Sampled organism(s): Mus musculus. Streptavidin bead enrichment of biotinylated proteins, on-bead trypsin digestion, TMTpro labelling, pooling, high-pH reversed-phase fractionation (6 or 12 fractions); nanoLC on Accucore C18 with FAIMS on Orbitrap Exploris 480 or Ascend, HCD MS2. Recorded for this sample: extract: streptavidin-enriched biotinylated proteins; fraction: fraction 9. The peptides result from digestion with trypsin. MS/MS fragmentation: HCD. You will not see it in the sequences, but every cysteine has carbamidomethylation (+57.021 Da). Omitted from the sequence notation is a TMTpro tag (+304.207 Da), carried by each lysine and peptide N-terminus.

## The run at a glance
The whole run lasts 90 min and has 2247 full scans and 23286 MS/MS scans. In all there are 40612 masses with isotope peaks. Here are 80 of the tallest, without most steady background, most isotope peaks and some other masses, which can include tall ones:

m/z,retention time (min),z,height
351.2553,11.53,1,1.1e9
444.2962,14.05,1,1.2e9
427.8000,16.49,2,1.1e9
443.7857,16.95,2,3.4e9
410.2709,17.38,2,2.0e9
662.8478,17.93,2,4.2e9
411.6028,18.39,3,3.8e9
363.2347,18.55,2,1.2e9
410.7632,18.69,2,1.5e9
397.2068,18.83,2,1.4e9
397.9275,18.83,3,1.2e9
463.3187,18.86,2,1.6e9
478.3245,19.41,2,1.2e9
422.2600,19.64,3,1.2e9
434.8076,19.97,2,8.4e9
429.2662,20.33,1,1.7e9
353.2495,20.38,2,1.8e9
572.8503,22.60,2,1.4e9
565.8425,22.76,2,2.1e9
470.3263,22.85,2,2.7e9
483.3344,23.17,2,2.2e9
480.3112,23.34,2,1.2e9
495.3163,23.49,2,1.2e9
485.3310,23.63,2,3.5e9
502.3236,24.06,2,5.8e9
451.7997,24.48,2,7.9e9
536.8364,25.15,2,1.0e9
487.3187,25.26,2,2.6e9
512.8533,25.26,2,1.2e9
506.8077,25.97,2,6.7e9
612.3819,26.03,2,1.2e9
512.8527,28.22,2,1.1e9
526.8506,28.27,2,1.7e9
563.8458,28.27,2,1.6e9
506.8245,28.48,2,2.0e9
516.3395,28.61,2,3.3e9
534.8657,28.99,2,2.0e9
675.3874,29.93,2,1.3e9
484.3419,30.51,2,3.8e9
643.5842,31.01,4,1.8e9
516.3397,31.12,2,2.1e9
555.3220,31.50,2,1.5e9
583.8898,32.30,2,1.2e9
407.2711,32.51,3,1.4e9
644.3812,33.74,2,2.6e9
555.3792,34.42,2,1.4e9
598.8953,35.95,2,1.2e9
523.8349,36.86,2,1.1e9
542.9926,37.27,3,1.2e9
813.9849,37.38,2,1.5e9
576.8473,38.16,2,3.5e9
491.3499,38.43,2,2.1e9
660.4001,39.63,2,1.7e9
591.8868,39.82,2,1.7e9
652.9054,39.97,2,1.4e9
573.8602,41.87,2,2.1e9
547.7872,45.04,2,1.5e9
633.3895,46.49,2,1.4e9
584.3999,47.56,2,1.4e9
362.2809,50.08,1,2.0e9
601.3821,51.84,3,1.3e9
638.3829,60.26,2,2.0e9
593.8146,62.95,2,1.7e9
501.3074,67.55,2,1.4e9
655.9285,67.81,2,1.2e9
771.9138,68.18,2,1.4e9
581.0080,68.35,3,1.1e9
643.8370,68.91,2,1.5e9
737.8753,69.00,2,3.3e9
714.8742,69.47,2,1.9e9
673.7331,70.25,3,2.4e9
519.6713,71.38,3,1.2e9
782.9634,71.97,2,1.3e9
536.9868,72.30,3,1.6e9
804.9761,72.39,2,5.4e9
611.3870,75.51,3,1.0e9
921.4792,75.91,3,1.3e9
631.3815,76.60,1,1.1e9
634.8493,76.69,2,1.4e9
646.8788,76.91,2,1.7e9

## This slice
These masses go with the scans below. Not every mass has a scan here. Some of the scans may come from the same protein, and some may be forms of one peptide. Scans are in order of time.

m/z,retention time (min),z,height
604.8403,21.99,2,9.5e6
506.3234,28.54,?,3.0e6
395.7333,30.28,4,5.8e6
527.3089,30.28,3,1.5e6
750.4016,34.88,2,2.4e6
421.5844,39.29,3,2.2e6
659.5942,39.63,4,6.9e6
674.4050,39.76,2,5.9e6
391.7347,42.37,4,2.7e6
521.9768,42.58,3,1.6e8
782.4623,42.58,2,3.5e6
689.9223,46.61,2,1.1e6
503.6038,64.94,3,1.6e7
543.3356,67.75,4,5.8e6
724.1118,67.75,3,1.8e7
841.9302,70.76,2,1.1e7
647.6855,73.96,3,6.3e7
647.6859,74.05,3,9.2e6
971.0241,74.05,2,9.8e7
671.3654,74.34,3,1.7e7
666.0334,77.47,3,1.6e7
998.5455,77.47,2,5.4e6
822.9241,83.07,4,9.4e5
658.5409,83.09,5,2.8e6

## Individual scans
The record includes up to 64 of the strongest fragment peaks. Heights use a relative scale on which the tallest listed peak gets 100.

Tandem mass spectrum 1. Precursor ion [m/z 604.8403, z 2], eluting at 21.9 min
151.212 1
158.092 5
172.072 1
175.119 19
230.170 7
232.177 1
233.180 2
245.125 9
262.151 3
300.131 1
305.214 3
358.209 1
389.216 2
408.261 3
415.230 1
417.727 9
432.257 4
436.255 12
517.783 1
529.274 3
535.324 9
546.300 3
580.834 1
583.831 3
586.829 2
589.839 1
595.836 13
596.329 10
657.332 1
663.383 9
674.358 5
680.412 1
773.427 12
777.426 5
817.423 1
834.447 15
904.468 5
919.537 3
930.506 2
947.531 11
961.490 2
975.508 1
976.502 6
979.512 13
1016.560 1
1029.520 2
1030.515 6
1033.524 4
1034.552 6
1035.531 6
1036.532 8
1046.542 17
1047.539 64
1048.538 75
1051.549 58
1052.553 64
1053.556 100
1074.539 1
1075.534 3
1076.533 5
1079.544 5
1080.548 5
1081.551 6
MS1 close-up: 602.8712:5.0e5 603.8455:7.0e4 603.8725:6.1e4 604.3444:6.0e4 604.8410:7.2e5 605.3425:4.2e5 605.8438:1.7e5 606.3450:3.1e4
Proposed peptides:
* MVQNGLSR (99%)
Fragment ions:
151.212 1 unknown
158.092 5 y1-NH3
172.072 1 unknown
175.119 19 y1
230.170 7 unknown
232.177 1 unknown
233.180 2 unknown
245.125 9 y2-NH3
262.151 3 y2
300.131 1 int(QNG)
305.214 3 tag ion
358.209 1 y3-NH3
389.216 2 unknown
408.261 3 a1
415.230 1 y4-NH3
417.727 9 unknown
432.257 4 y4
436.255 12 b1
517.783 1 unknown
529.274 3 y5-NH3
535.324 9 b2
546.300 3 y5
580.834 1 unknown
583.831 3 unknown
586.829 2 unknown
589.839 1 unknown
595.836 13 prec-H2O^2+
596.329 10 prec-NH3^2+
657.332 1 y6-NH3
663.383 9 b3
674.358 5 y6
680.412 1 unknown
773.427 12 y7
777.426 5 b4
817.423 1 b5-NH3
834.447 15 b5
904.468 5 unknown
919.537 3 a6
930.506 2 b6-NH3
947.531 11 b6
961.490 2 unknown
975.508 1 unknown
976.502 6 unknown
979.512 13 unknown
1016.560 1 b7-H2O
1029.520 2 unknown
1030.515 6 unknown
1033.524 4 unknown
1034.552 6 unknown
1035.531 6 unknown
1036.532 8 unknown
1046.542 17 unknown
1047.539 64 unknown
1048.538 75 unknown
1051.549 58 unknown
1052.553 64 unknown
1053.556 100 unknown
1074.539 1 unknown
1075.534 3 unknown
1076.533 5 unknown
1079.544 5 unknown
1080.548 5 unknown
1081.551 6 unknown

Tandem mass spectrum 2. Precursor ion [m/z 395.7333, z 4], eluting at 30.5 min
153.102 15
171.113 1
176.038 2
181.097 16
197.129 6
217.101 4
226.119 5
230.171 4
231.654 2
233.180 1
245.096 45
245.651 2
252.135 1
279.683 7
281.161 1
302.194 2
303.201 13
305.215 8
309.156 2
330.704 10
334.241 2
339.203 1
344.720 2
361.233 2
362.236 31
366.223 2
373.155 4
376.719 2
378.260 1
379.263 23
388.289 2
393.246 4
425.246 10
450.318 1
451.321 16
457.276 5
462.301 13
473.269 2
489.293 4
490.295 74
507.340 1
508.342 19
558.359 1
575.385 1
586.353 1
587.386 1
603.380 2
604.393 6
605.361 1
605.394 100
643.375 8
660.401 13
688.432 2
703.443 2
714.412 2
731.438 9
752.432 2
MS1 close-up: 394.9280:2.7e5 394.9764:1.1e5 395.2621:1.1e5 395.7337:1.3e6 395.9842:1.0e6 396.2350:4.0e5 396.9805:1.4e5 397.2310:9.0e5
Proposed peptides:
* GQIGAPM[+15.9949]PGK (99%)
Fragment ions:
153.102 15 unknown
171.113 1 int(IG)
176.038 2 unknown
181.097 16 unknown
197.129 6 unknown
217.101 4 int(PM[+15.9949]-CO)
226.119 5 int(GAP)
230.171 4 unknown
231.654 2 unknown
233.180 1 unknown
245.096 45 int(PM[+15.9949])
245.651 2 unknown
252.135 1 unknown
279.683 7 unknown
281.161 1 unknown
302.194 2 unknown
303.201 13 y3^2+
305.215 8 tag ion
309.156 2 unknown
330.704 10 unknown
334.241 2 a1
339.203 1 int(IGAP)
344.720 2 y4-CH4SO^2+
361.233 2 unknown
362.236 31 b1
366.223 2 unknown
373.155 4 int(GAPM[+15.9949])
376.719 2 y4^2+
378.260 1 unknown
379.263 23 unknown
388.289 2 unknown
393.246 4 y5-CH4SO^2+
425.246 10 y5^2+
450.318 1 unknown
451.321 16 y1
457.276 5 unknown
462.301 13 a2
473.269 2 b2-NH3
489.293 4 unknown
490.295 74 b2
507.340 1 unknown
508.342 19 y2
558.359 1 unknown
575.385 1 a3
586.353 1 b3-NH3
587.386 1 y3-H2O
603.380 2 b3
604.393 6 unknown
605.361 1 unknown
605.394 100 y3
643.375 8 b4-NH3
660.401 13 b4
688.432 2 y4-CH4SO
703.443 2 a5
714.412 2 b5-NH3
731.438 9 b5
752.432 2 y4

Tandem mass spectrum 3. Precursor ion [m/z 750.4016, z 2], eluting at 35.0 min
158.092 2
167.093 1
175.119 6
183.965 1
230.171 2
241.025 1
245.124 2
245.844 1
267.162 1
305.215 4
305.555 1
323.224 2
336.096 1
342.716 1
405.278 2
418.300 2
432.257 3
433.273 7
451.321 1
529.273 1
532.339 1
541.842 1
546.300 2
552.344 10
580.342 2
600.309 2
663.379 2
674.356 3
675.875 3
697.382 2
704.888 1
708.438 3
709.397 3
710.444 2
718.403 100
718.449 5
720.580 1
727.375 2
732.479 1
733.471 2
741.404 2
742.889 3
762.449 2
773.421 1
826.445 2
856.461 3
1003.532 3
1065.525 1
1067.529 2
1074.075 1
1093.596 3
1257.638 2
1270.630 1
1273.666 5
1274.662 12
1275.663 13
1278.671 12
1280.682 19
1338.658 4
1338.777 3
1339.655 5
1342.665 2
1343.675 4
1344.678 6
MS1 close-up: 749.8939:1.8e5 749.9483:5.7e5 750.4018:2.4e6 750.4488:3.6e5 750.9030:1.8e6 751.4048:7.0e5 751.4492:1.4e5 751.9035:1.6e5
Compared with scan 1, this peptide measures about 291.12 Da heavier. Recurring here: scan 1's y1, y4, y5, y6 and y7. Shifted by that mass: scan 1's b1 to 727.375 (b3 here), b2 to 826.445 (b4 here).
Proposed peptides:
* QFM[+15.9949]VQNGLSR (95%)
Fragment ions:
158.092 2 y1-NH3
167.093 1 unknown
175.119 6 y1
183.965 1 unknown
230.171 2 unknown
241.025 1 unknown
245.124 2 y2-NH3
245.844 1 unknown
267.162 1 unknown
305.215 4 tag ion
305.555 1 unknown
323.224 2 unknown
336.096 1 unknown
342.716 1 unknown
405.278 2 a1
418.300 2 unknown
432.257 3 y4
433.273 7 b1
451.321 1 unknown
529.273 1 y5-NH3
532.339 1 unknown
541.842 1 unknown
546.300 2 y5
552.344 10 a2
580.342 2 b2
600.309 2 unknown
663.379 2 b3-CH4SO
674.356 3 y6
675.875 3 unknown
697.382 2 unknown
704.888 1 unknown
708.438 3 unknown
709.397 3 unknown
710.444 2 unknown
718.403 100 prec-CH4SO^2+
718.449 5 unknown
720.580 1 unknown
727.375 2 b3
732.479 1 unknown
733.471 2 unknown
741.404 2 prec-H2O^2+
742.889 3 unknown
762.449 2 b4-CH4SO
773.421 1 y7
826.445 2 b4
856.461 3 y8-CH4SO
1003.532 3 y9-CH4SO
1065.525 1 unknown
1067.529 2 y9
1074.075 1 unknown
1093.596 3 unknown
1257.638 2 unknown
1270.630 1 unknown
1273.666 5 unknown
1274.662 12 unknown
1275.663 13 unknown
1278.671 12 unknown
1280.682 19 unknown
1338.658 4 unknown
1338.777 3 unknown
1339.655 5 unknown
1342.665 2 unknown
1343.675 4 unknown
1344.678 6 unknown

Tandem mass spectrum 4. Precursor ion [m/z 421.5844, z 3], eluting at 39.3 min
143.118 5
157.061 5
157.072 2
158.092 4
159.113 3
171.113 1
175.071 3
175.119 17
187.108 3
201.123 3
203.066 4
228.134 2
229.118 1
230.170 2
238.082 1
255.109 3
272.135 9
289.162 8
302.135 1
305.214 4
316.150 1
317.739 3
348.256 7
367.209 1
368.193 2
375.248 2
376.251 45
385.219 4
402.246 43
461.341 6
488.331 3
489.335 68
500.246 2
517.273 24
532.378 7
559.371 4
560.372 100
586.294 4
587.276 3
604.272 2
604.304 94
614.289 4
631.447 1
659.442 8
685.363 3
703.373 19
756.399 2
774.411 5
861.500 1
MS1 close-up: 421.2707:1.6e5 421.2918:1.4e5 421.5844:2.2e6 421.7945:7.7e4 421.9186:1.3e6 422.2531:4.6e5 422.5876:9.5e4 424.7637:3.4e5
Proposed peptides:
* ALAVSDLNR (99%)
Fragment ions:
143.118 5 int(AV-CO)
157.061 5 unknown
157.072 2 unknown
158.092 4 y1-NH3
159.113 3 int(VS-CO)
171.113 1 int(AV)
175.071 3 int(SD-CO)
175.119 17 y1
187.108 3 int(VS)
201.123 3 int(DL-CO)
203.066 4 int(SD)
228.134 2 int(LN)
229.118 1 int(DL)
230.170 2 unknown
238.082 1 unknown
255.109 3 unknown
272.135 9 y2-NH3
289.162 8 y2
302.135 1 int(VSD)
305.214 4 tag ion
316.150 1 int(SDL)
317.739 3 unknown
348.256 7 a1
367.209 1 unknown
368.193 2 unknown
375.248 2 unknown
376.251 45 b1
385.219 4 y3-NH3
402.246 43 y3
461.341 6 a2
488.331 3 unknown
489.335 68 b2
500.246 2 y4-NH3
517.273 24 y4
532.378 7 a3
559.371 4 unknown
560.372 100 b3
586.294 4 y5-H2O
587.276 3 y5-NH3
604.272 2 unknown
604.304 94 y5
614.289 4 unknown
631.447 1 a4
659.442 8 b4
685.363 3 y6-H2O
703.373 19 y6
756.399 2 y7-H2O
774.411 5 y7
861.500 1 b6

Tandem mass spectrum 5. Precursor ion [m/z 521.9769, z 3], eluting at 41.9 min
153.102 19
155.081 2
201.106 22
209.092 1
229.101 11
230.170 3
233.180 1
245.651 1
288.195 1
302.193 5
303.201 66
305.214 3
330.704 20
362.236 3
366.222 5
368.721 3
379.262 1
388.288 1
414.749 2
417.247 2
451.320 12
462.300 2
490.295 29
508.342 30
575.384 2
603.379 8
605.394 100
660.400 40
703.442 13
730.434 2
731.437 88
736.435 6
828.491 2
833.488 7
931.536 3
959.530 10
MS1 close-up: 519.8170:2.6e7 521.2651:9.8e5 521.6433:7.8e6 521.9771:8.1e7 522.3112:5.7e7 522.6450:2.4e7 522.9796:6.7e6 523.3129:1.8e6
Relative to scan 2, this peptide measures about 16.00 Da lighter. Recurring here: scan 2's b2, b3, b4, b5, y1, y2, y3 and y3^2+. Shifted by that mass, divided by the ion's charge: scan 2's y4 to 736.435, y4^2+ to 368.721, y5^2+ to 417.247.
Proposed peptides:
* GQIGAPMPGK (99%)
Fragment ions:
153.102 19 unknown
155.081 2 int(PG)
201.106 22 int(PM-CO)
209.092 1 unknown
229.101 11 int(PM)
230.170 3 unknown
233.180 1 unknown
245.651 1 unknown
288.195 1 unknown
302.193 5 unknown
303.201 66 y3^2+
305.214 3 tag ion
330.704 20 unknown
362.236 3 b1
366.222 5 unknown
368.721 3 y4^2+
379.262 1 unknown
388.288 1 unknown
414.749 2 unknown
417.247 2 y5^2+
451.320 12 y1
462.300 2 a2
490.295 29 b2
508.342 30 y2
575.384 2 a3
603.379 8 b3
605.394 100 y3
660.400 40 b4
703.442 13 a5
730.434 2 unknown
731.437 88 b5
736.435 6 y4
828.491 2 b6
833.488 7 y5
931.536 3 a7
959.530 10 b7

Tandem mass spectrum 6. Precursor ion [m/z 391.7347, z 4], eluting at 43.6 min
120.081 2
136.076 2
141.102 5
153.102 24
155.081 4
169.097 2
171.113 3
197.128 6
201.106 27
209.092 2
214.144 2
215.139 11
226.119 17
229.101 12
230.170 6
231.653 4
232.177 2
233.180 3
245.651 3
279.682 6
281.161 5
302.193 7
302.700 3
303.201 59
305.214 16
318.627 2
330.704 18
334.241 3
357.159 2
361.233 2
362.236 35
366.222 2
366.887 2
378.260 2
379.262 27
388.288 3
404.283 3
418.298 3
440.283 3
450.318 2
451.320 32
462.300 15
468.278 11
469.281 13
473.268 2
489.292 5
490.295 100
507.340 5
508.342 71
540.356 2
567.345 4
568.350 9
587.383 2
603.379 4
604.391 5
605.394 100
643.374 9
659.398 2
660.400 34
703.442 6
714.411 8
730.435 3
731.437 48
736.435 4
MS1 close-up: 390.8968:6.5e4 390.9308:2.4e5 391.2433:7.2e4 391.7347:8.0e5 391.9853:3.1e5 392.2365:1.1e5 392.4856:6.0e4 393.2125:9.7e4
The same neutral mass as scan 5, in a different charge state, but 2 min later. Recurring here: that scan's b3, b4, b5, y1, y2, y3, y3^2+ and y4.
Proposed peptides:
* GQIGAPMPGK (99%)
Fragment ions:
120.081 2 unknown
136.076 2 unknown
141.102 5 int(AP-CO)
153.102 24 unknown
155.081 4 int(PG)
169.097 2 int(AP)
171.113 3 int(IG)
197.128 6 unknown
201.106 27 int(PM-CO)
209.092 2 unknown
214.144 2 unknown
215.139 11 unknown
226.119 17 int(GAP)
229.101 12 int(PM)
230.170 6 unknown
231.653 4 unknown
232.177 2 unknown
233.180 3 unknown
245.651 3 unknown
279.682 6 unknown
281.161 5 unknown
302.193 7 unknown
302.700 3 unknown
303.201 59 y3^2+
305.214 16 tag ion
318.627 2 unknown
330.704 18 unknown
334.241 3 a1
357.159 2 int(GAPM)
361.233 2 unknown
362.236 35 b1
366.222 2 unknown
366.887 2 unknown
378.260 2 unknown
379.262 27 unknown
388.288 3 unknown
404.283 3 unknown
418.298 3 unknown
440.283 3 unknown
450.318 2 unknown
451.320 32 y1
462.300 15 a2
468.278 11 unknown
469.281 13 unknown
473.268 2 b2-NH3
489.292 5 unknown
490.295 100 b2
507.340 5 unknown
508.342 71 y2
540.356 2 unknown
567.345 4 unknown
568.350 9 unknown
587.383 2 y3-H2O
603.379 4 b3
604.391 5 unknown
605.394 100 y3
643.374 9 b4-NH3
659.398 2 unknown
660.400 34 b4
703.442 6 a5
714.411 8 b5-NH3
730.435 3 unknown
731.437 48 b5
736.435 4 y4

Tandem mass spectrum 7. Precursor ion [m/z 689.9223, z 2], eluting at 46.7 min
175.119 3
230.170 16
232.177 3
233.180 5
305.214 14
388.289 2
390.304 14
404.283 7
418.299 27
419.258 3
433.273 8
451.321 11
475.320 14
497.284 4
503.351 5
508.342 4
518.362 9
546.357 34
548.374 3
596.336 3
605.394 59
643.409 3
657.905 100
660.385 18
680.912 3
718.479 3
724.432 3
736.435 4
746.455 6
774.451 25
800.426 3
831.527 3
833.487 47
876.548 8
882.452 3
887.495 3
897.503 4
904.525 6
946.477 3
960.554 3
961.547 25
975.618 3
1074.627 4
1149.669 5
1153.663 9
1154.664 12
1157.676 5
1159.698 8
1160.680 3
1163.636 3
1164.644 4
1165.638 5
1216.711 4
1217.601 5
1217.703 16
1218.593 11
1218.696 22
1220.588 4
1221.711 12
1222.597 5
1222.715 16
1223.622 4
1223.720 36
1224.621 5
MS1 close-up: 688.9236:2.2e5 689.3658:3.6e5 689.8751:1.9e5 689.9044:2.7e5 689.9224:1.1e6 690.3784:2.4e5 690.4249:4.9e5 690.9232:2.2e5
Compared with scan 5, this peptide measures about 185.08 Da lighter. Shared peaks include that scan's y1, y2, y3, y4 and y5. Shifted by that mass: that scan's b3 to 418.299 (b1 here), b4 to 475.320 (b2 here), b5 to 546.357 (b3 here), b6 to 643.409 (b4 here), b7 to 774.451 (b5 here).
Proposed peptides:
* IGAPMPGK (99%)
Fragment ions:
175.119 3 unknown
230.170 16 unknown
232.177 3 unknown
233.180 5 unknown
305.214 14 tag ion
388.289 2 unknown
390.304 14 a1
404.283 7 unknown
418.299 27 b1
419.258 3 unknown
433.273 8 unknown
451.321 11 y1
475.320 14 b2
497.284 4 unknown
503.351 5 unknown
508.342 4 y2
518.362 9 a3
546.357 34 b3
548.374 3 unknown
596.336 3 unknown
605.394 59 y3
643.409 3 b4
657.905 100 unknown
660.385 18 unknown
680.912 3 prec-H2O^2+
718.479 3 unknown
724.432 3 unknown
736.435 4 y4
746.455 6 a5
774.451 25 b5
800.426 3 unknown
831.527 3 unknown
833.487 47 y5
876.548 8 unknown
882.452 3 unknown
887.495 3 y6-NH3
897.503 4 unknown
904.525 6 y6
946.477 3 unknown
960.554 3 unknown
961.547 25 y7
975.618 3 unknown
1074.627 4 unknown
1149.669 5 unknown
1153.663 9 unknown
1154.664 12 unknown
1157.676 5 unknown
1159.698 8 unknown
1160.680 3 unknown
1163.636 3 unknown
1164.644 4 unknown
1165.638 5 unknown
1216.711 4 unknown
1217.601 5 unknown
1217.703 16 unknown
1218.593 11 unknown
1218.696 22 unknown
1220.588 4 unknown
1221.711 12 unknown
1222.597 5 unknown
1222.715 16 unknown
1223.622 4 unknown
1223.720 36 unknown
1224.621 5 unknown

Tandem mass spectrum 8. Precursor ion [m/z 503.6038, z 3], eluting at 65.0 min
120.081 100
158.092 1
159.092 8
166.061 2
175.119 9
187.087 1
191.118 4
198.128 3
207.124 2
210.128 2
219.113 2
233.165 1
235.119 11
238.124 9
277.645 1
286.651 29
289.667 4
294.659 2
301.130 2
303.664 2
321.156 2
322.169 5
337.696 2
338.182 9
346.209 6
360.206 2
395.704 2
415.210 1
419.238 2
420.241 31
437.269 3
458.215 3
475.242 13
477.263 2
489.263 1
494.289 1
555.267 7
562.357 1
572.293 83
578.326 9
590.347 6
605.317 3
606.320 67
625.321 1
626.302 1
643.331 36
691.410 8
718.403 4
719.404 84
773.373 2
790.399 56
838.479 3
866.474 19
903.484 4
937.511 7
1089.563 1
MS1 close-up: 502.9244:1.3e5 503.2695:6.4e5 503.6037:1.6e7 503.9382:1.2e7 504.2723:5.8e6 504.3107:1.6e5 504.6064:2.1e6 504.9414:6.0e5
Proposed peptides:
* DWLFAPHYR (99%)
Fragment ions:
120.081 100 imm. F
158.092 1 y1-NH3
159.092 8 imm. W
166.061 2 unknown
175.119 9 y1
187.087 1 unknown
191.118 4 int(FA-CO)
198.128 3 unknown
207.124 2 int(PH-CO)
210.128 2 unknown
219.113 2 int(FA)
233.165 1 unknown
235.119 11 int(PH)
238.124 9 y3^2+
277.645 1 unknown
286.651 29 y4^2+
289.667 4 unknown
294.659 2 unknown
301.130 2 int(HY)
303.664 2 unknown
321.156 2 y2-NH3
322.169 5 y5^2+
337.696 2 unknown
338.182 9 y2
346.209 6 unknown
360.206 2 unknown
395.704 2 y6^2+
415.210 1 unknown
419.238 2 unknown
420.241 31 b1
437.269 3 unknown
458.215 3 y3-NH3
475.242 13 y3
477.263 2 unknown
489.263 1 unknown
494.289 1 unknown
555.267 7 y4-NH3
562.357 1 unknown
572.293 83 y4
578.326 9 a2
590.347 6 unknown
605.317 3 unknown
606.320 67 b2
625.321 1 unknown
626.302 1 y5-NH3
643.331 36 y5
691.410 8 a3
718.403 4 unknown
719.404 84 b3
773.373 2 y6-NH3
790.399 56 y6
838.479 3 a4
866.474 19 b4
903.484 4 y7
937.511 7 b5
1089.563 1 y8

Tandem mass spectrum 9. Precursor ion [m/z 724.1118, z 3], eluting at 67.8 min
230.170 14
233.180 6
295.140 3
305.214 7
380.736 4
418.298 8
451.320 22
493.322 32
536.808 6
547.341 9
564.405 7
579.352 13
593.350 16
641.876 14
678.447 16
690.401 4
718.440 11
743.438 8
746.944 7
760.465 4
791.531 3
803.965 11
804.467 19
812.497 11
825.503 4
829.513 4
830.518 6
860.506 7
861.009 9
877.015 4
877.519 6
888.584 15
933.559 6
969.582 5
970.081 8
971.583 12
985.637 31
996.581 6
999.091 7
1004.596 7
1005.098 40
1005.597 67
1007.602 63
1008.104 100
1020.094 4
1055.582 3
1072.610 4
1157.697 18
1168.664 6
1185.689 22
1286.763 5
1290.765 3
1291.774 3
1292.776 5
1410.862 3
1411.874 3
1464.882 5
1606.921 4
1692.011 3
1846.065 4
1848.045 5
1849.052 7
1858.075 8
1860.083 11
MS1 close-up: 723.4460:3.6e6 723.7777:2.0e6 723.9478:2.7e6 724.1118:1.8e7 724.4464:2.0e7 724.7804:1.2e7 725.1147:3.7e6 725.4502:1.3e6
Proposed peptides:
* IEGRPGASLPPLNLK (99%)
Fragment ions:
230.170 14 unknown
233.180 6 unknown
295.140 3 unknown
305.214 7 tag ion
380.736 4 b4^2+
418.298 8 b1
451.320 22 y1
493.322 32 y6^2+
536.808 6 b8^2+
547.341 9 b2
564.405 7 y2
579.352 13 unknown
593.350 16 b9^2+
641.876 14 b10^2+
678.447 16 y3
690.401 4 b11^2+
718.440 11 prec-NH3^3+
743.438 8 b4-NH3
746.944 7 b12^2+
760.465 4 b4
791.531 3 y4
803.965 11 b13^2+
804.467 19 b13^2+ M+1
812.497 11 y13^2+
825.503 4 unknown
829.513 4 unknown
830.518 6 unknown
860.506 7 b14^2+
861.009 9 b14^2+ M+1
877.015 4 y14^2+
877.519 6 y14^2+ M+1
888.584 15 y5
933.559 6 unknown
969.582 5 unknown
970.081 8 unknown
971.583 12 unknown
985.637 31 y6
996.581 6 unknown
999.091 7 unknown
1004.596 7 unknown
1005.098 40 unknown
1005.597 67 unknown
1007.602 63 unknown
1008.104 100 unknown
1020.094 4 unknown
1055.582 3 b8-NH3
1072.610 4 b8
1157.697 18 a9
1168.664 6 b9-NH3
1185.689 22 b9
1286.763 5 unknown
1290.765 3 unknown
1291.774 3 unknown
1292.776 5 unknown
1410.862 3 y11
1411.874 3 y11 M+1
1464.882 5 unknown
1606.921 4 b13
1692.011 3 unknown
1846.065 4 unknown
1848.045 5 unknown
1849.052 7 unknown
1858.075 8 unknown
1860.083 11 unknown

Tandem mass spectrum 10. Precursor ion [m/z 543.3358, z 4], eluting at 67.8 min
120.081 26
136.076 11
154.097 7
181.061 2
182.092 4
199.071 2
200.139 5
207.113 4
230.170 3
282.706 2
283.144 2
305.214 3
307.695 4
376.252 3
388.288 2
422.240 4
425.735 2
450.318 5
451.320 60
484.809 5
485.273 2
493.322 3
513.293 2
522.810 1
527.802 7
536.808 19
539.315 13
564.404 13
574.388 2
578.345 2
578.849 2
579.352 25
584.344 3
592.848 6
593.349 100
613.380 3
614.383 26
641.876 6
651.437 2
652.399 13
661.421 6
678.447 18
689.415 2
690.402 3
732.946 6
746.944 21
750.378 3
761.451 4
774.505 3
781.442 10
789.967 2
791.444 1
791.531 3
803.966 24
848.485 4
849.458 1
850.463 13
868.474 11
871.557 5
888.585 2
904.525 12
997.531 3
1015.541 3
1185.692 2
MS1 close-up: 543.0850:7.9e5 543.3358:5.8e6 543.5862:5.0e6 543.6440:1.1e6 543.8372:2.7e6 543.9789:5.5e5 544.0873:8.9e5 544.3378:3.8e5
Same neutral mass as scan 9, at another charge and at about the same time. Recurring here: scan 9's b12^2+, b13^2+, y1, y2, y3, y4, y5 and y6^2+.
Proposed peptides:
* IEGRPGASLPPLNLK (99%)
Fragment ions:
120.081 26 unknown
136.076 11 unknown
154.097 7 unknown
181.061 2 unknown
182.092 4 unknown
199.071 2 unknown
200.139 5 unknown
207.113 4 unknown
230.170 3 unknown
282.706 2 y2^2+
283.144 2 unknown
305.214 3 tag ion
307.695 4 unknown
376.252 3 unknown
388.288 2 unknown
422.240 4 int(PPLN)
425.735 2 unknown
450.318 5 unknown
451.320 60 y1
484.809 5 y6-NH3^2+
485.273 2 unknown
493.322 3 y6^2+
513.293 2 unknown
522.810 1 unknown
527.802 7 b8-H2O^2+
536.808 19 b8^2+
539.315 13 unknown
564.404 13 y2
574.388 2 unknown
578.345 2 unknown
578.849 2 unknown
579.352 25 unknown
584.344 3 b9-H2O^2+
592.848 6 unknown
593.349 100 b9^2+
613.380 3 unknown
614.383 26 unknown
641.876 6 b10^2+
651.437 2 unknown
652.399 13 unknown
661.421 6 y3-NH3
678.447 18 y3
689.415 2 unknown
690.402 3 b11^2+
732.946 6 unknown
746.944 21 b12^2+
750.378 3 unknown
761.451 4 unknown
774.505 3 y4-NH3
781.442 10 unknown
789.967 2 unknown
791.444 1 unknown
791.531 3 y4
803.966 24 b13^2+
848.485 4 unknown
849.458 1 unknown
850.463 13 unknown
868.474 11 unknown
871.557 5 y5-NH3
888.585 2 y5
904.525 12 unknown
997.531 3 unknown
1015.541 3 unknown
1185.692 2 b9

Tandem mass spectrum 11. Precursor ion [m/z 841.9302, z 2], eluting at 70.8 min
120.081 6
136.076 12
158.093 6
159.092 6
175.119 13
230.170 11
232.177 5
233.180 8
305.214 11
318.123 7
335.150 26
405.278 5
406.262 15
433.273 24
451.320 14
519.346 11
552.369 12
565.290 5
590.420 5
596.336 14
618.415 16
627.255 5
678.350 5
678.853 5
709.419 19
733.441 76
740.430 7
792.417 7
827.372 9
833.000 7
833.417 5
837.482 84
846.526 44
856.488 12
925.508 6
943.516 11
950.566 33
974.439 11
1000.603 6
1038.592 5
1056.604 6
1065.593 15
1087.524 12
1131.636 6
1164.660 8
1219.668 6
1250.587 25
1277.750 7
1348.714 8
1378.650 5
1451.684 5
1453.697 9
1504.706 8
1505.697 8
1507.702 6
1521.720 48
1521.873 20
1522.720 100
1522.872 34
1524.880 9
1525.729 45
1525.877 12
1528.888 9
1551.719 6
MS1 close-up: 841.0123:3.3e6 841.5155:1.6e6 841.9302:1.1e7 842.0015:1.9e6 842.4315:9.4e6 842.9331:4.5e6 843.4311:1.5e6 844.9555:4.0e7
Proposed peptides:
* QYLFSLYECR (99%)
Fragment ions:
120.081 6 imm. F
136.076 12 imm. Y
158.093 6 y1-NH3
159.092 6 unknown
175.119 13 y1
230.170 11 unknown
232.177 5 unknown
233.180 8 unknown
305.214 11 tag ion
318.123 7 y2-NH3
335.150 26 y2
405.278 5 a1
406.262 15 unknown
433.273 24 b1
451.320 14 unknown
519.346 11 unknown
552.369 12 unknown
565.290 5 unknown
590.420 5 unknown
596.336 14 b2
618.415 16 unknown
627.255 5 y4
678.350 5 unknown
678.853 5 unknown
709.419 19 b3
733.441 76 unknown
740.430 7 unknown
792.417 7 unknown
827.372 9 y6
833.000 7 unknown
833.417 5 prec-NH3^2+
837.482 84 unknown
846.526 44 unknown
856.488 12 b4
925.508 6 b5-H2O
943.516 11 b5
950.566 33 unknown
974.439 11 y7
1000.603 6 unknown
1038.592 5 b6-H2O
1056.604 6 b6
1065.593 15 unknown
1087.524 12 y8
1131.636 6 unknown
1164.660 8 unknown
1219.668 6 b7
1250.587 25 y9
1277.750 7 unknown
1348.714 8 b8
1378.650 5 unknown
1451.684 5 unknown
1453.697 9 unknown
1504.706 8 unknown
1505.697 8 unknown
1507.702 6 unknown
1521.720 48 unknown
1521.873 20 unknown
1522.720 100 unknown
1522.872 34 unknown
1524.880 9 unknown
1525.729 45 unknown
1525.877 12 unknown
1528.888 9 unknown
1551.719 6 unknown

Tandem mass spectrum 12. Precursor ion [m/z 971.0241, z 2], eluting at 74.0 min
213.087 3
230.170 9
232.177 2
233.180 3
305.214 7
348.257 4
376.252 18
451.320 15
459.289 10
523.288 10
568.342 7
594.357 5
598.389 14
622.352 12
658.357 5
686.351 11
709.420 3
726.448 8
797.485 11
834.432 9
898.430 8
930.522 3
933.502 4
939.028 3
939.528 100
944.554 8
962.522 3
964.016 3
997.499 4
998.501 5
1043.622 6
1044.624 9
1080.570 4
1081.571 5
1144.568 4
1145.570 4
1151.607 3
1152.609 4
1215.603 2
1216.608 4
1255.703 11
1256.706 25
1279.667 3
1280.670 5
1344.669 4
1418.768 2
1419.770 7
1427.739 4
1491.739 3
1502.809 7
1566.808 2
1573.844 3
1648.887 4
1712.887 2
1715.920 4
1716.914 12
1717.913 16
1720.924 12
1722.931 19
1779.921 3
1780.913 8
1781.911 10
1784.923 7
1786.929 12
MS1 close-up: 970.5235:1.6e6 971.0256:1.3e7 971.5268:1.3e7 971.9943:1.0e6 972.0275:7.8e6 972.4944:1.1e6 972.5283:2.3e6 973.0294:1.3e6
Proposed peptides:
* AM[+15.9949]YPDVFAQFK (99%)
Fragment ions:
213.087 3 unknown
230.170 9 unknown
232.177 2 unknown
233.180 3 unknown
305.214 7 tag ion
348.257 4 a1
376.252 18 b1
451.320 15 y1
459.289 10 b2-CH4SO
523.288 10 b2
568.342 7 unknown
594.357 5 unknown
598.389 14 y2
622.352 12 b3-CH4SO
658.357 5 a3
686.351 11 b3
709.420 3 y3-NH3
726.448 8 y3
797.485 11 y4
834.432 9 b5-CH4SO
898.430 8 b5
930.522 3 unknown
933.502 4 b6-CH4SO
939.028 3 prec-CH4SO^2+
939.528 100 unknown
944.554 8 y5
962.522 3 unknown
964.016 3 unknown
997.499 4 b6
998.501 5 b6 M+1
1043.622 6 y6
1044.624 9 unknown
1080.570 4 b7-CH4SO
1081.571 5 b7-CH4SO M+1
1144.568 4 b7
1145.570 4 b7 M+1
1151.607 3 b8-CH4SO
1152.609 4 unknown
1215.603 2 b8
1216.608 4 unknown
1255.703 11 y8
1256.706 25 unknown
1279.667 3 b9-CH4SO
1280.670 5 unknown
1344.669 4 unknown
1418.768 2 y9
1419.770 7 unknown
1427.739 4 unknown
1491.739 3 unknown
1502.809 7 unknown
1566.808 2 unknown
1573.844 3 unknown
1648.887 4 unknown
1712.887 2 unknown
1715.920 4 unknown
1716.914 12 unknown
1717.913 16 unknown
1720.924 12 unknown
1722.931 19 unknown
1779.921 3 unknown
1780.913 8 unknown
1781.911 10 unknown
1784.923 7 unknown
1786.929 12 unknown

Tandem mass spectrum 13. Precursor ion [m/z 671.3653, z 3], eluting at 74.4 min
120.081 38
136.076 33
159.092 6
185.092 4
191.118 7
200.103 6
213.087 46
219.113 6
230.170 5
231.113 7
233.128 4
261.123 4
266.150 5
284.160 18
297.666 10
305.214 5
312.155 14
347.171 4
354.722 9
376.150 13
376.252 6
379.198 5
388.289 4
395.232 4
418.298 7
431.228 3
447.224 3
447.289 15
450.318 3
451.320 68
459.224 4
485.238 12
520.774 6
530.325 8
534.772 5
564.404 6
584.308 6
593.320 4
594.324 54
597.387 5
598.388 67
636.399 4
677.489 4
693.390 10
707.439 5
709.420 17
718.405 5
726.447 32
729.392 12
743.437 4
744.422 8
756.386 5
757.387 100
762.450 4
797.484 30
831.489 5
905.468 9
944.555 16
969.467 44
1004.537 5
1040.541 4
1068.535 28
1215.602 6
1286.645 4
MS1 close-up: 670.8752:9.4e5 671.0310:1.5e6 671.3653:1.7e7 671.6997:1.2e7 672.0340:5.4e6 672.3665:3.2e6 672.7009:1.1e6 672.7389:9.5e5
Compared with scan 12, this peptide measures about 71.04 Da heavier. Shared peaks include scan 12's b1, y1, y2, y3, y4 and y5. Shifted by that mass: that scan's b2 to 594.324 (b3 here), b3 to 757.387 (b4 here), b5 to 969.467 (b6 here), b6 to 1068.535 (b7 here), b7 to 1215.602 (b8 here).
Proposed peptides:
* AAM[+15.9949]YPDVFAQFK (99%)
Fragment ions:
120.081 38 imm. F
136.076 33 imm. Y
159.092 6 unknown
185.092 4 int(PD-CO)
191.118 7 int(FA-CO)
200.103 6 int(AQ)
213.087 46 int(PD)
219.113 6 int(FA)
230.170 5 unknown
231.113 7 unknown
233.128 4 int(YP-CO)
261.123 4 int(YP)
266.150 5 unknown
284.160 18 unknown
297.666 10 unknown
305.214 5 tag ion
312.155 14 int(PDV)
347.171 4 int(FAQ)
354.722 9 unknown
376.150 13 int(YPD)
376.252 6 b1
379.198 5 unknown
388.289 4 unknown
395.232 4 unknown
418.298 7 unknown
431.228 3 unknown
447.224 3 unknown
447.289 15 b2
450.318 3 unknown
451.320 68 y1
459.224 4 int(PDVF)
485.238 12 unknown
520.774 6 unknown
530.325 8 b3-CH4SO
534.772 5 unknown
564.404 6 unknown
584.308 6 unknown
593.320 4 unknown
594.324 54 b3
597.387 5 unknown
598.388 67 y2
636.399 4 unknown
677.489 4 unknown
693.390 10 b4-CH4SO
707.439 5 unknown
709.420 17 y3-NH3
718.405 5 unknown
726.447 32 y3
729.392 12 a4
743.437 4 unknown
744.422 8 unknown
756.386 5 unknown
757.387 100 b4
762.450 4 unknown
797.484 30 y4
831.489 5 unknown
905.468 9 b6-CH4SO
944.555 16 y5
969.467 44 b6
1004.537 5 b7-CH4SO
1040.541 4 a7
1068.535 28 b7
1215.602 6 b8
1286.645 4 b9

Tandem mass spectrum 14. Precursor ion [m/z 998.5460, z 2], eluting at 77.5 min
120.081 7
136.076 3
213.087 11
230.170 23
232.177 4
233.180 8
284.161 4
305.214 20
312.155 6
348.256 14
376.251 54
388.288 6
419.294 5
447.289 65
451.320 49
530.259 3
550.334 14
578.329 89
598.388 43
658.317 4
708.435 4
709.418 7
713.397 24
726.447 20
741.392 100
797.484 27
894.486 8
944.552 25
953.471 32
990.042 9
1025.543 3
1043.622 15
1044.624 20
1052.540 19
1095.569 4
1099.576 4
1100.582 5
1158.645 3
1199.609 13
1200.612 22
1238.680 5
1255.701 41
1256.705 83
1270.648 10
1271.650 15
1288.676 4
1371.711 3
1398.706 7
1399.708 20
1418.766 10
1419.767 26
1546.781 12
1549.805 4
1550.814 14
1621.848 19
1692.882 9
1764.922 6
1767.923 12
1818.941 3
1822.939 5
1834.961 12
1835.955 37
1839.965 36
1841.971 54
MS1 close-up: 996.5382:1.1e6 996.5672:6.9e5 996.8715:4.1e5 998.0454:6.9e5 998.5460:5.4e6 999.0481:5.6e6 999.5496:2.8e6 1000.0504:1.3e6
Relative to scan 13, the neutral mass is about 16.00 Da lighter. Shared peaks include that scan's b1, b2, y1, y2, y3, y4 and y5. Shifted by that mass: that scan's b3 to 578.329, b4 to 741.392, b6 to 953.471, b7 to 1052.540, b8 to 1199.609.
Proposed peptides:
* AAMYPDVFAQFK (99%)
Fragment ions:
120.081 7 imm. F
136.076 3 imm. Y
213.087 11 int(PD)
230.170 23 unknown
232.177 4 unknown
233.180 8 unknown
284.161 4 unknown
305.214 20 tag ion
312.155 6 int(PDV)
348.256 14 a1
376.251 54 b1
388.288 6 unknown
419.294 5 a2
447.289 65 b2
451.320 49 y1
530.259 3 int(PDVFA)
550.334 14 a3
578.329 89 b3
598.388 43 y2
658.317 4 int(PDVFAQ)
708.435 4 y3-H2O
709.418 7 y3-NH3
713.397 24 a4
726.447 20 y3
741.392 100 b4
797.484 27 y4
894.486 8 unknown
944.552 25 y5
953.471 32 b6
990.042 9 prec-NH3^2+
1025.543 3 unknown
1043.622 15 y6
1044.624 20 y6 M+1
1052.540 19 b7
1095.569 4 unknown
1099.576 4 unknown
1100.582 5 unknown
1158.645 3 y7
1199.609 13 b8
1200.612 22 unknown
1238.680 5 y8-NH3
1255.701 41 y8
1256.705 83 unknown
1270.648 10 b9
1271.650 15 b9 M+1
1288.676 4 unknown
1371.711 3 unknown
1398.706 7 b10
1399.708 20 unknown
1418.766 10 y9
1419.767 26 unknown
1546.781 12 unknown
1549.805 4 y10
1550.814 14 unknown
1621.848 19 unknown
1692.882 9 unknown
1764.922 6 unknown
1767.923 12 unknown
1818.941 3 unknown
1822.939 5 unknown
1834.961 12 unknown
1835.955 37 unknown
1839.965 36 unknown
1841.971 54 unknown

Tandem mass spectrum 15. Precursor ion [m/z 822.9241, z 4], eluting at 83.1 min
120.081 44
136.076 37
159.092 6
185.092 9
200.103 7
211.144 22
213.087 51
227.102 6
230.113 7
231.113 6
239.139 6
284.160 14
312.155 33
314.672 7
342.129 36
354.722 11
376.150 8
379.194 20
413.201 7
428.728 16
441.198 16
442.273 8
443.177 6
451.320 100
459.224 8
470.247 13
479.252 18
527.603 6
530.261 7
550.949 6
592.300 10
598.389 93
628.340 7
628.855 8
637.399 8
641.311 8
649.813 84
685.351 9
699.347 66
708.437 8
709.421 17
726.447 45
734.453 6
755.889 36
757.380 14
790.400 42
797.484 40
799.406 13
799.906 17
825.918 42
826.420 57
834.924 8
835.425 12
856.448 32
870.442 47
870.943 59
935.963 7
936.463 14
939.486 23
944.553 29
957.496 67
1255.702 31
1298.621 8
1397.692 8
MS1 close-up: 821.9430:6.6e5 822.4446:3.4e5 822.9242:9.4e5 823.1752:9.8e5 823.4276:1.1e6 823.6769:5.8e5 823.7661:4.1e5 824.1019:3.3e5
Against scan 14, the neutral mass is about 1292.59 Da heavier. The peaks in common include that scan's y1, y2, y3, y4, y5 and y8.
Proposed peptides:
* HGEEVTPEDVLSAAMYPDVFAQFK (99%)
Fragment ions:
120.081 44 imm. F
136.076 37 imm. Y
159.092 6 unknown
185.092 9 int(PD-CO)
200.103 7 int(AQ)
211.144 22 unknown
213.087 51 int(PD)
227.102 6 int(PE)
230.113 7 int(SAA)
231.113 6 unknown
239.139 6 unknown
284.160 14 unknown
312.155 33 int(PDV)
314.672 7 b3^2+
342.129 36 int(PED)
354.722 11 unknown
376.150 8 int(YPD)
379.194 20 b4^2+
413.201 7 unknown
428.728 16 b5^2+
441.198 16 int(PEDV)
442.273 8 b1
443.177 6 int(TPED)
451.320 100 y1
459.224 8 int(PDVF)
470.247 13 b6-H2O^2+
479.252 18 b6^2+
527.603 6 unknown
530.261 7 int(PDVFA)
550.949 6 unknown
592.300 10 b8^2+
598.389 93 y2
628.340 7 b3
628.855 8 unknown
637.399 8 unknown
641.311 8 int(PEDVLS)
649.813 84 b9^2+
685.351 9 unknown
699.347 66 b10^2+
708.437 8 y3-H2O
709.421 17 y3-NH3
726.447 45 y3
734.453 6 unknown
755.889 36 b11^2+
757.380 14 b4
790.400 42 b12-H2O^2+
797.484 40 y4
799.406 13 b12^2+
799.906 17 b12^2+ M+1
825.918 42 b13-H2O^2+
826.420 57 b13-H2O^2+ M+1
834.924 8 b13^2+
835.425 12 b13^2+ M+1
856.448 32 b5
870.442 47 b14^2+
870.943 59 b14^2+ M+1
935.963 7 b15^2+
936.463 14 b15^2+ M+1
939.486 23 b6-H2O
944.553 29 y5
957.496 67 b6
1255.702 31 y8
1298.621 8 b9
1397.692 8 b10

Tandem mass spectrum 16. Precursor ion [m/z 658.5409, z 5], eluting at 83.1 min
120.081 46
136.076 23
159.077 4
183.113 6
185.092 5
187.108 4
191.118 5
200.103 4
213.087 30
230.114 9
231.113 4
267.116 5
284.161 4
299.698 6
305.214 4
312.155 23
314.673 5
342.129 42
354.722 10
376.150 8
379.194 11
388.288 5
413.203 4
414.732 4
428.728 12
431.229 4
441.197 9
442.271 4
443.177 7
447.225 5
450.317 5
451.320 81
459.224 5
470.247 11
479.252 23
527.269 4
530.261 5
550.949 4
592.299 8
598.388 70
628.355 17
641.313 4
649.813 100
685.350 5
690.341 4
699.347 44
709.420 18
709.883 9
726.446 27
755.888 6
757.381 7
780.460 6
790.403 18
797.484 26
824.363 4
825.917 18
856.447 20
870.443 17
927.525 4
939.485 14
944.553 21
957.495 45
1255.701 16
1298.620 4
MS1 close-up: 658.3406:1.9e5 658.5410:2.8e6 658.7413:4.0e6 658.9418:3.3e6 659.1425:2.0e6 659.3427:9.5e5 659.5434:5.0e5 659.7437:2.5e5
Same neutral mass as scan 15, at another charge and at about the same time. Shared peaks include that scan's b11^2+, b14^2+, y1, y2, y3, y4, y5 and y8.
Proposed peptides:
* HGEEVTPEDVLSAAMYPDVFAQFK (99%)
Fragment ions:
120.081 46 imm. F
136.076 23 imm. Y
159.077 4 int(SA)
183.113 6 unknown
185.092 5 int(PD-CO)
187.108 4 unknown
191.118 5 unknown
200.103 4 int(AQ)
213.087 30 int(PD)
230.114 9 int(SAA)
231.113 4 unknown
267.116 5 unknown
284.161 4 unknown
299.698 6 y2^2+
305.214 4 tag ion
312.155 23 int(PDV)
314.673 5 b3^2+
342.129 42 int(PED)
354.722 10 unknown
376.150 8 int(YPD)
379.194 11 b4^2+
388.288 5 unknown
413.203 4 unknown
414.732 4 unknown
428.728 12 b5^2+
431.229 4 unknown
441.197 9 int(PEDV)
442.271 4 b1
443.177 7 int(TPED)
447.225 5 unknown
450.317 5 unknown
451.320 81 y1
459.224 5 int(PDVF)
470.247 11 b6-H2O^2+
479.252 23 b6^2+
527.269 4 unknown
530.261 5 int(PDVFA)
550.949 4 unknown
592.299 8 b8^2+
598.388 70 y2
628.355 17 y8^2+
641.313 4 int(PEDVLS)
649.813 100 b9^2+
685.350 5 unknown
690.341 4 b10-H2O^2+
699.347 44 b10^2+
709.420 18 y3-NH3
709.883 9 y9^2+
726.446 27 y3
755.888 6 b11^2+
757.381 7 b4
780.460 6 y4-NH3
790.403 18 b12-H2O^2+
797.484 26 y4
824.363 4 unknown
825.917 18 b13-H2O^2+
856.447 20 b5
870.443 17 b14^2+
927.525 4 y5-NH3
939.485 14 b6-H2O
944.553 21 y5
957.495 45 b6
1255.701 16 y8
1298.620 4 b9

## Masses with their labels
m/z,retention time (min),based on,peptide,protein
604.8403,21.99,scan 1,MVQNGLSR,Pc
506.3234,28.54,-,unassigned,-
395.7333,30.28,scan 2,GQIGAPM[+15.9949]PGK,Pc
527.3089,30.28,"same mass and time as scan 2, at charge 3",GQIGAPM[+15.9949]PGK,Pc
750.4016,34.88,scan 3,QFM[+15.9949]VQNGLSR,Pc
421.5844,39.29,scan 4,ALAVSDLNR,Pc
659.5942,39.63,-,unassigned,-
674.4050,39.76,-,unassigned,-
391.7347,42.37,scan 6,GQIGAPMPGK,Pc
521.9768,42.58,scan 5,GQIGAPMPGK,Pc
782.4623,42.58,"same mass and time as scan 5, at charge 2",GQIGAPMPGK,Pc
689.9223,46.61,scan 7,IGAPMPGK,Pc
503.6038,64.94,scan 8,DWLFAPHYR,Psmd6
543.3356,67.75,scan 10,IEGRPGASLPPLNLK,Pc
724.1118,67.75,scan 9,IEGRPGASLPPLNLK,Pc
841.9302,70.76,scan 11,QYLFSLYECR,Psmd6
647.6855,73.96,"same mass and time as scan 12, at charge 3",AM[+15.9949]YPDVFAQFK,Pc
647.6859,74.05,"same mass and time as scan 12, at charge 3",AM[+15.9949]YPDVFAQFK,Pc
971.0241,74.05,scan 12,AM[+15.9949]YPDVFAQFK,Pc
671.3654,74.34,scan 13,AAM[+15.9949]YPDVFAQFK,Pc
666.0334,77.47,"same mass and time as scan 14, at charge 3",AAMYPDVFAQFK,Pc
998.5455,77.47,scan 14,AAMYPDVFAQFK,Pc
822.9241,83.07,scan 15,HGEEVTPEDVLSAAMYPDVFAQFK,Pc
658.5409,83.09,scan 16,HGEEVTPEDVLSAAMYPDVFAQFK,Pc

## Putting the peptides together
- Scans 1, 2, 3, 4, 5, 6, 7, 9, 10, 12, 13, 14, 15 and 16: 9 peptides of Pyruvate carboxylase, mitochondrial (Pc, Q05920). These scans cover residues 919-928, 974-988, 998-1021, 1062-1070 and 1110-1119 of its 1178 residues.
- Scans 8 and 11: 2 peptides of 26S proteasome non-ATPase regulatory subunit 6 (Psmd6, Q99JI4). These scans cover residues 258-267 and 285-293 of its 389 residues.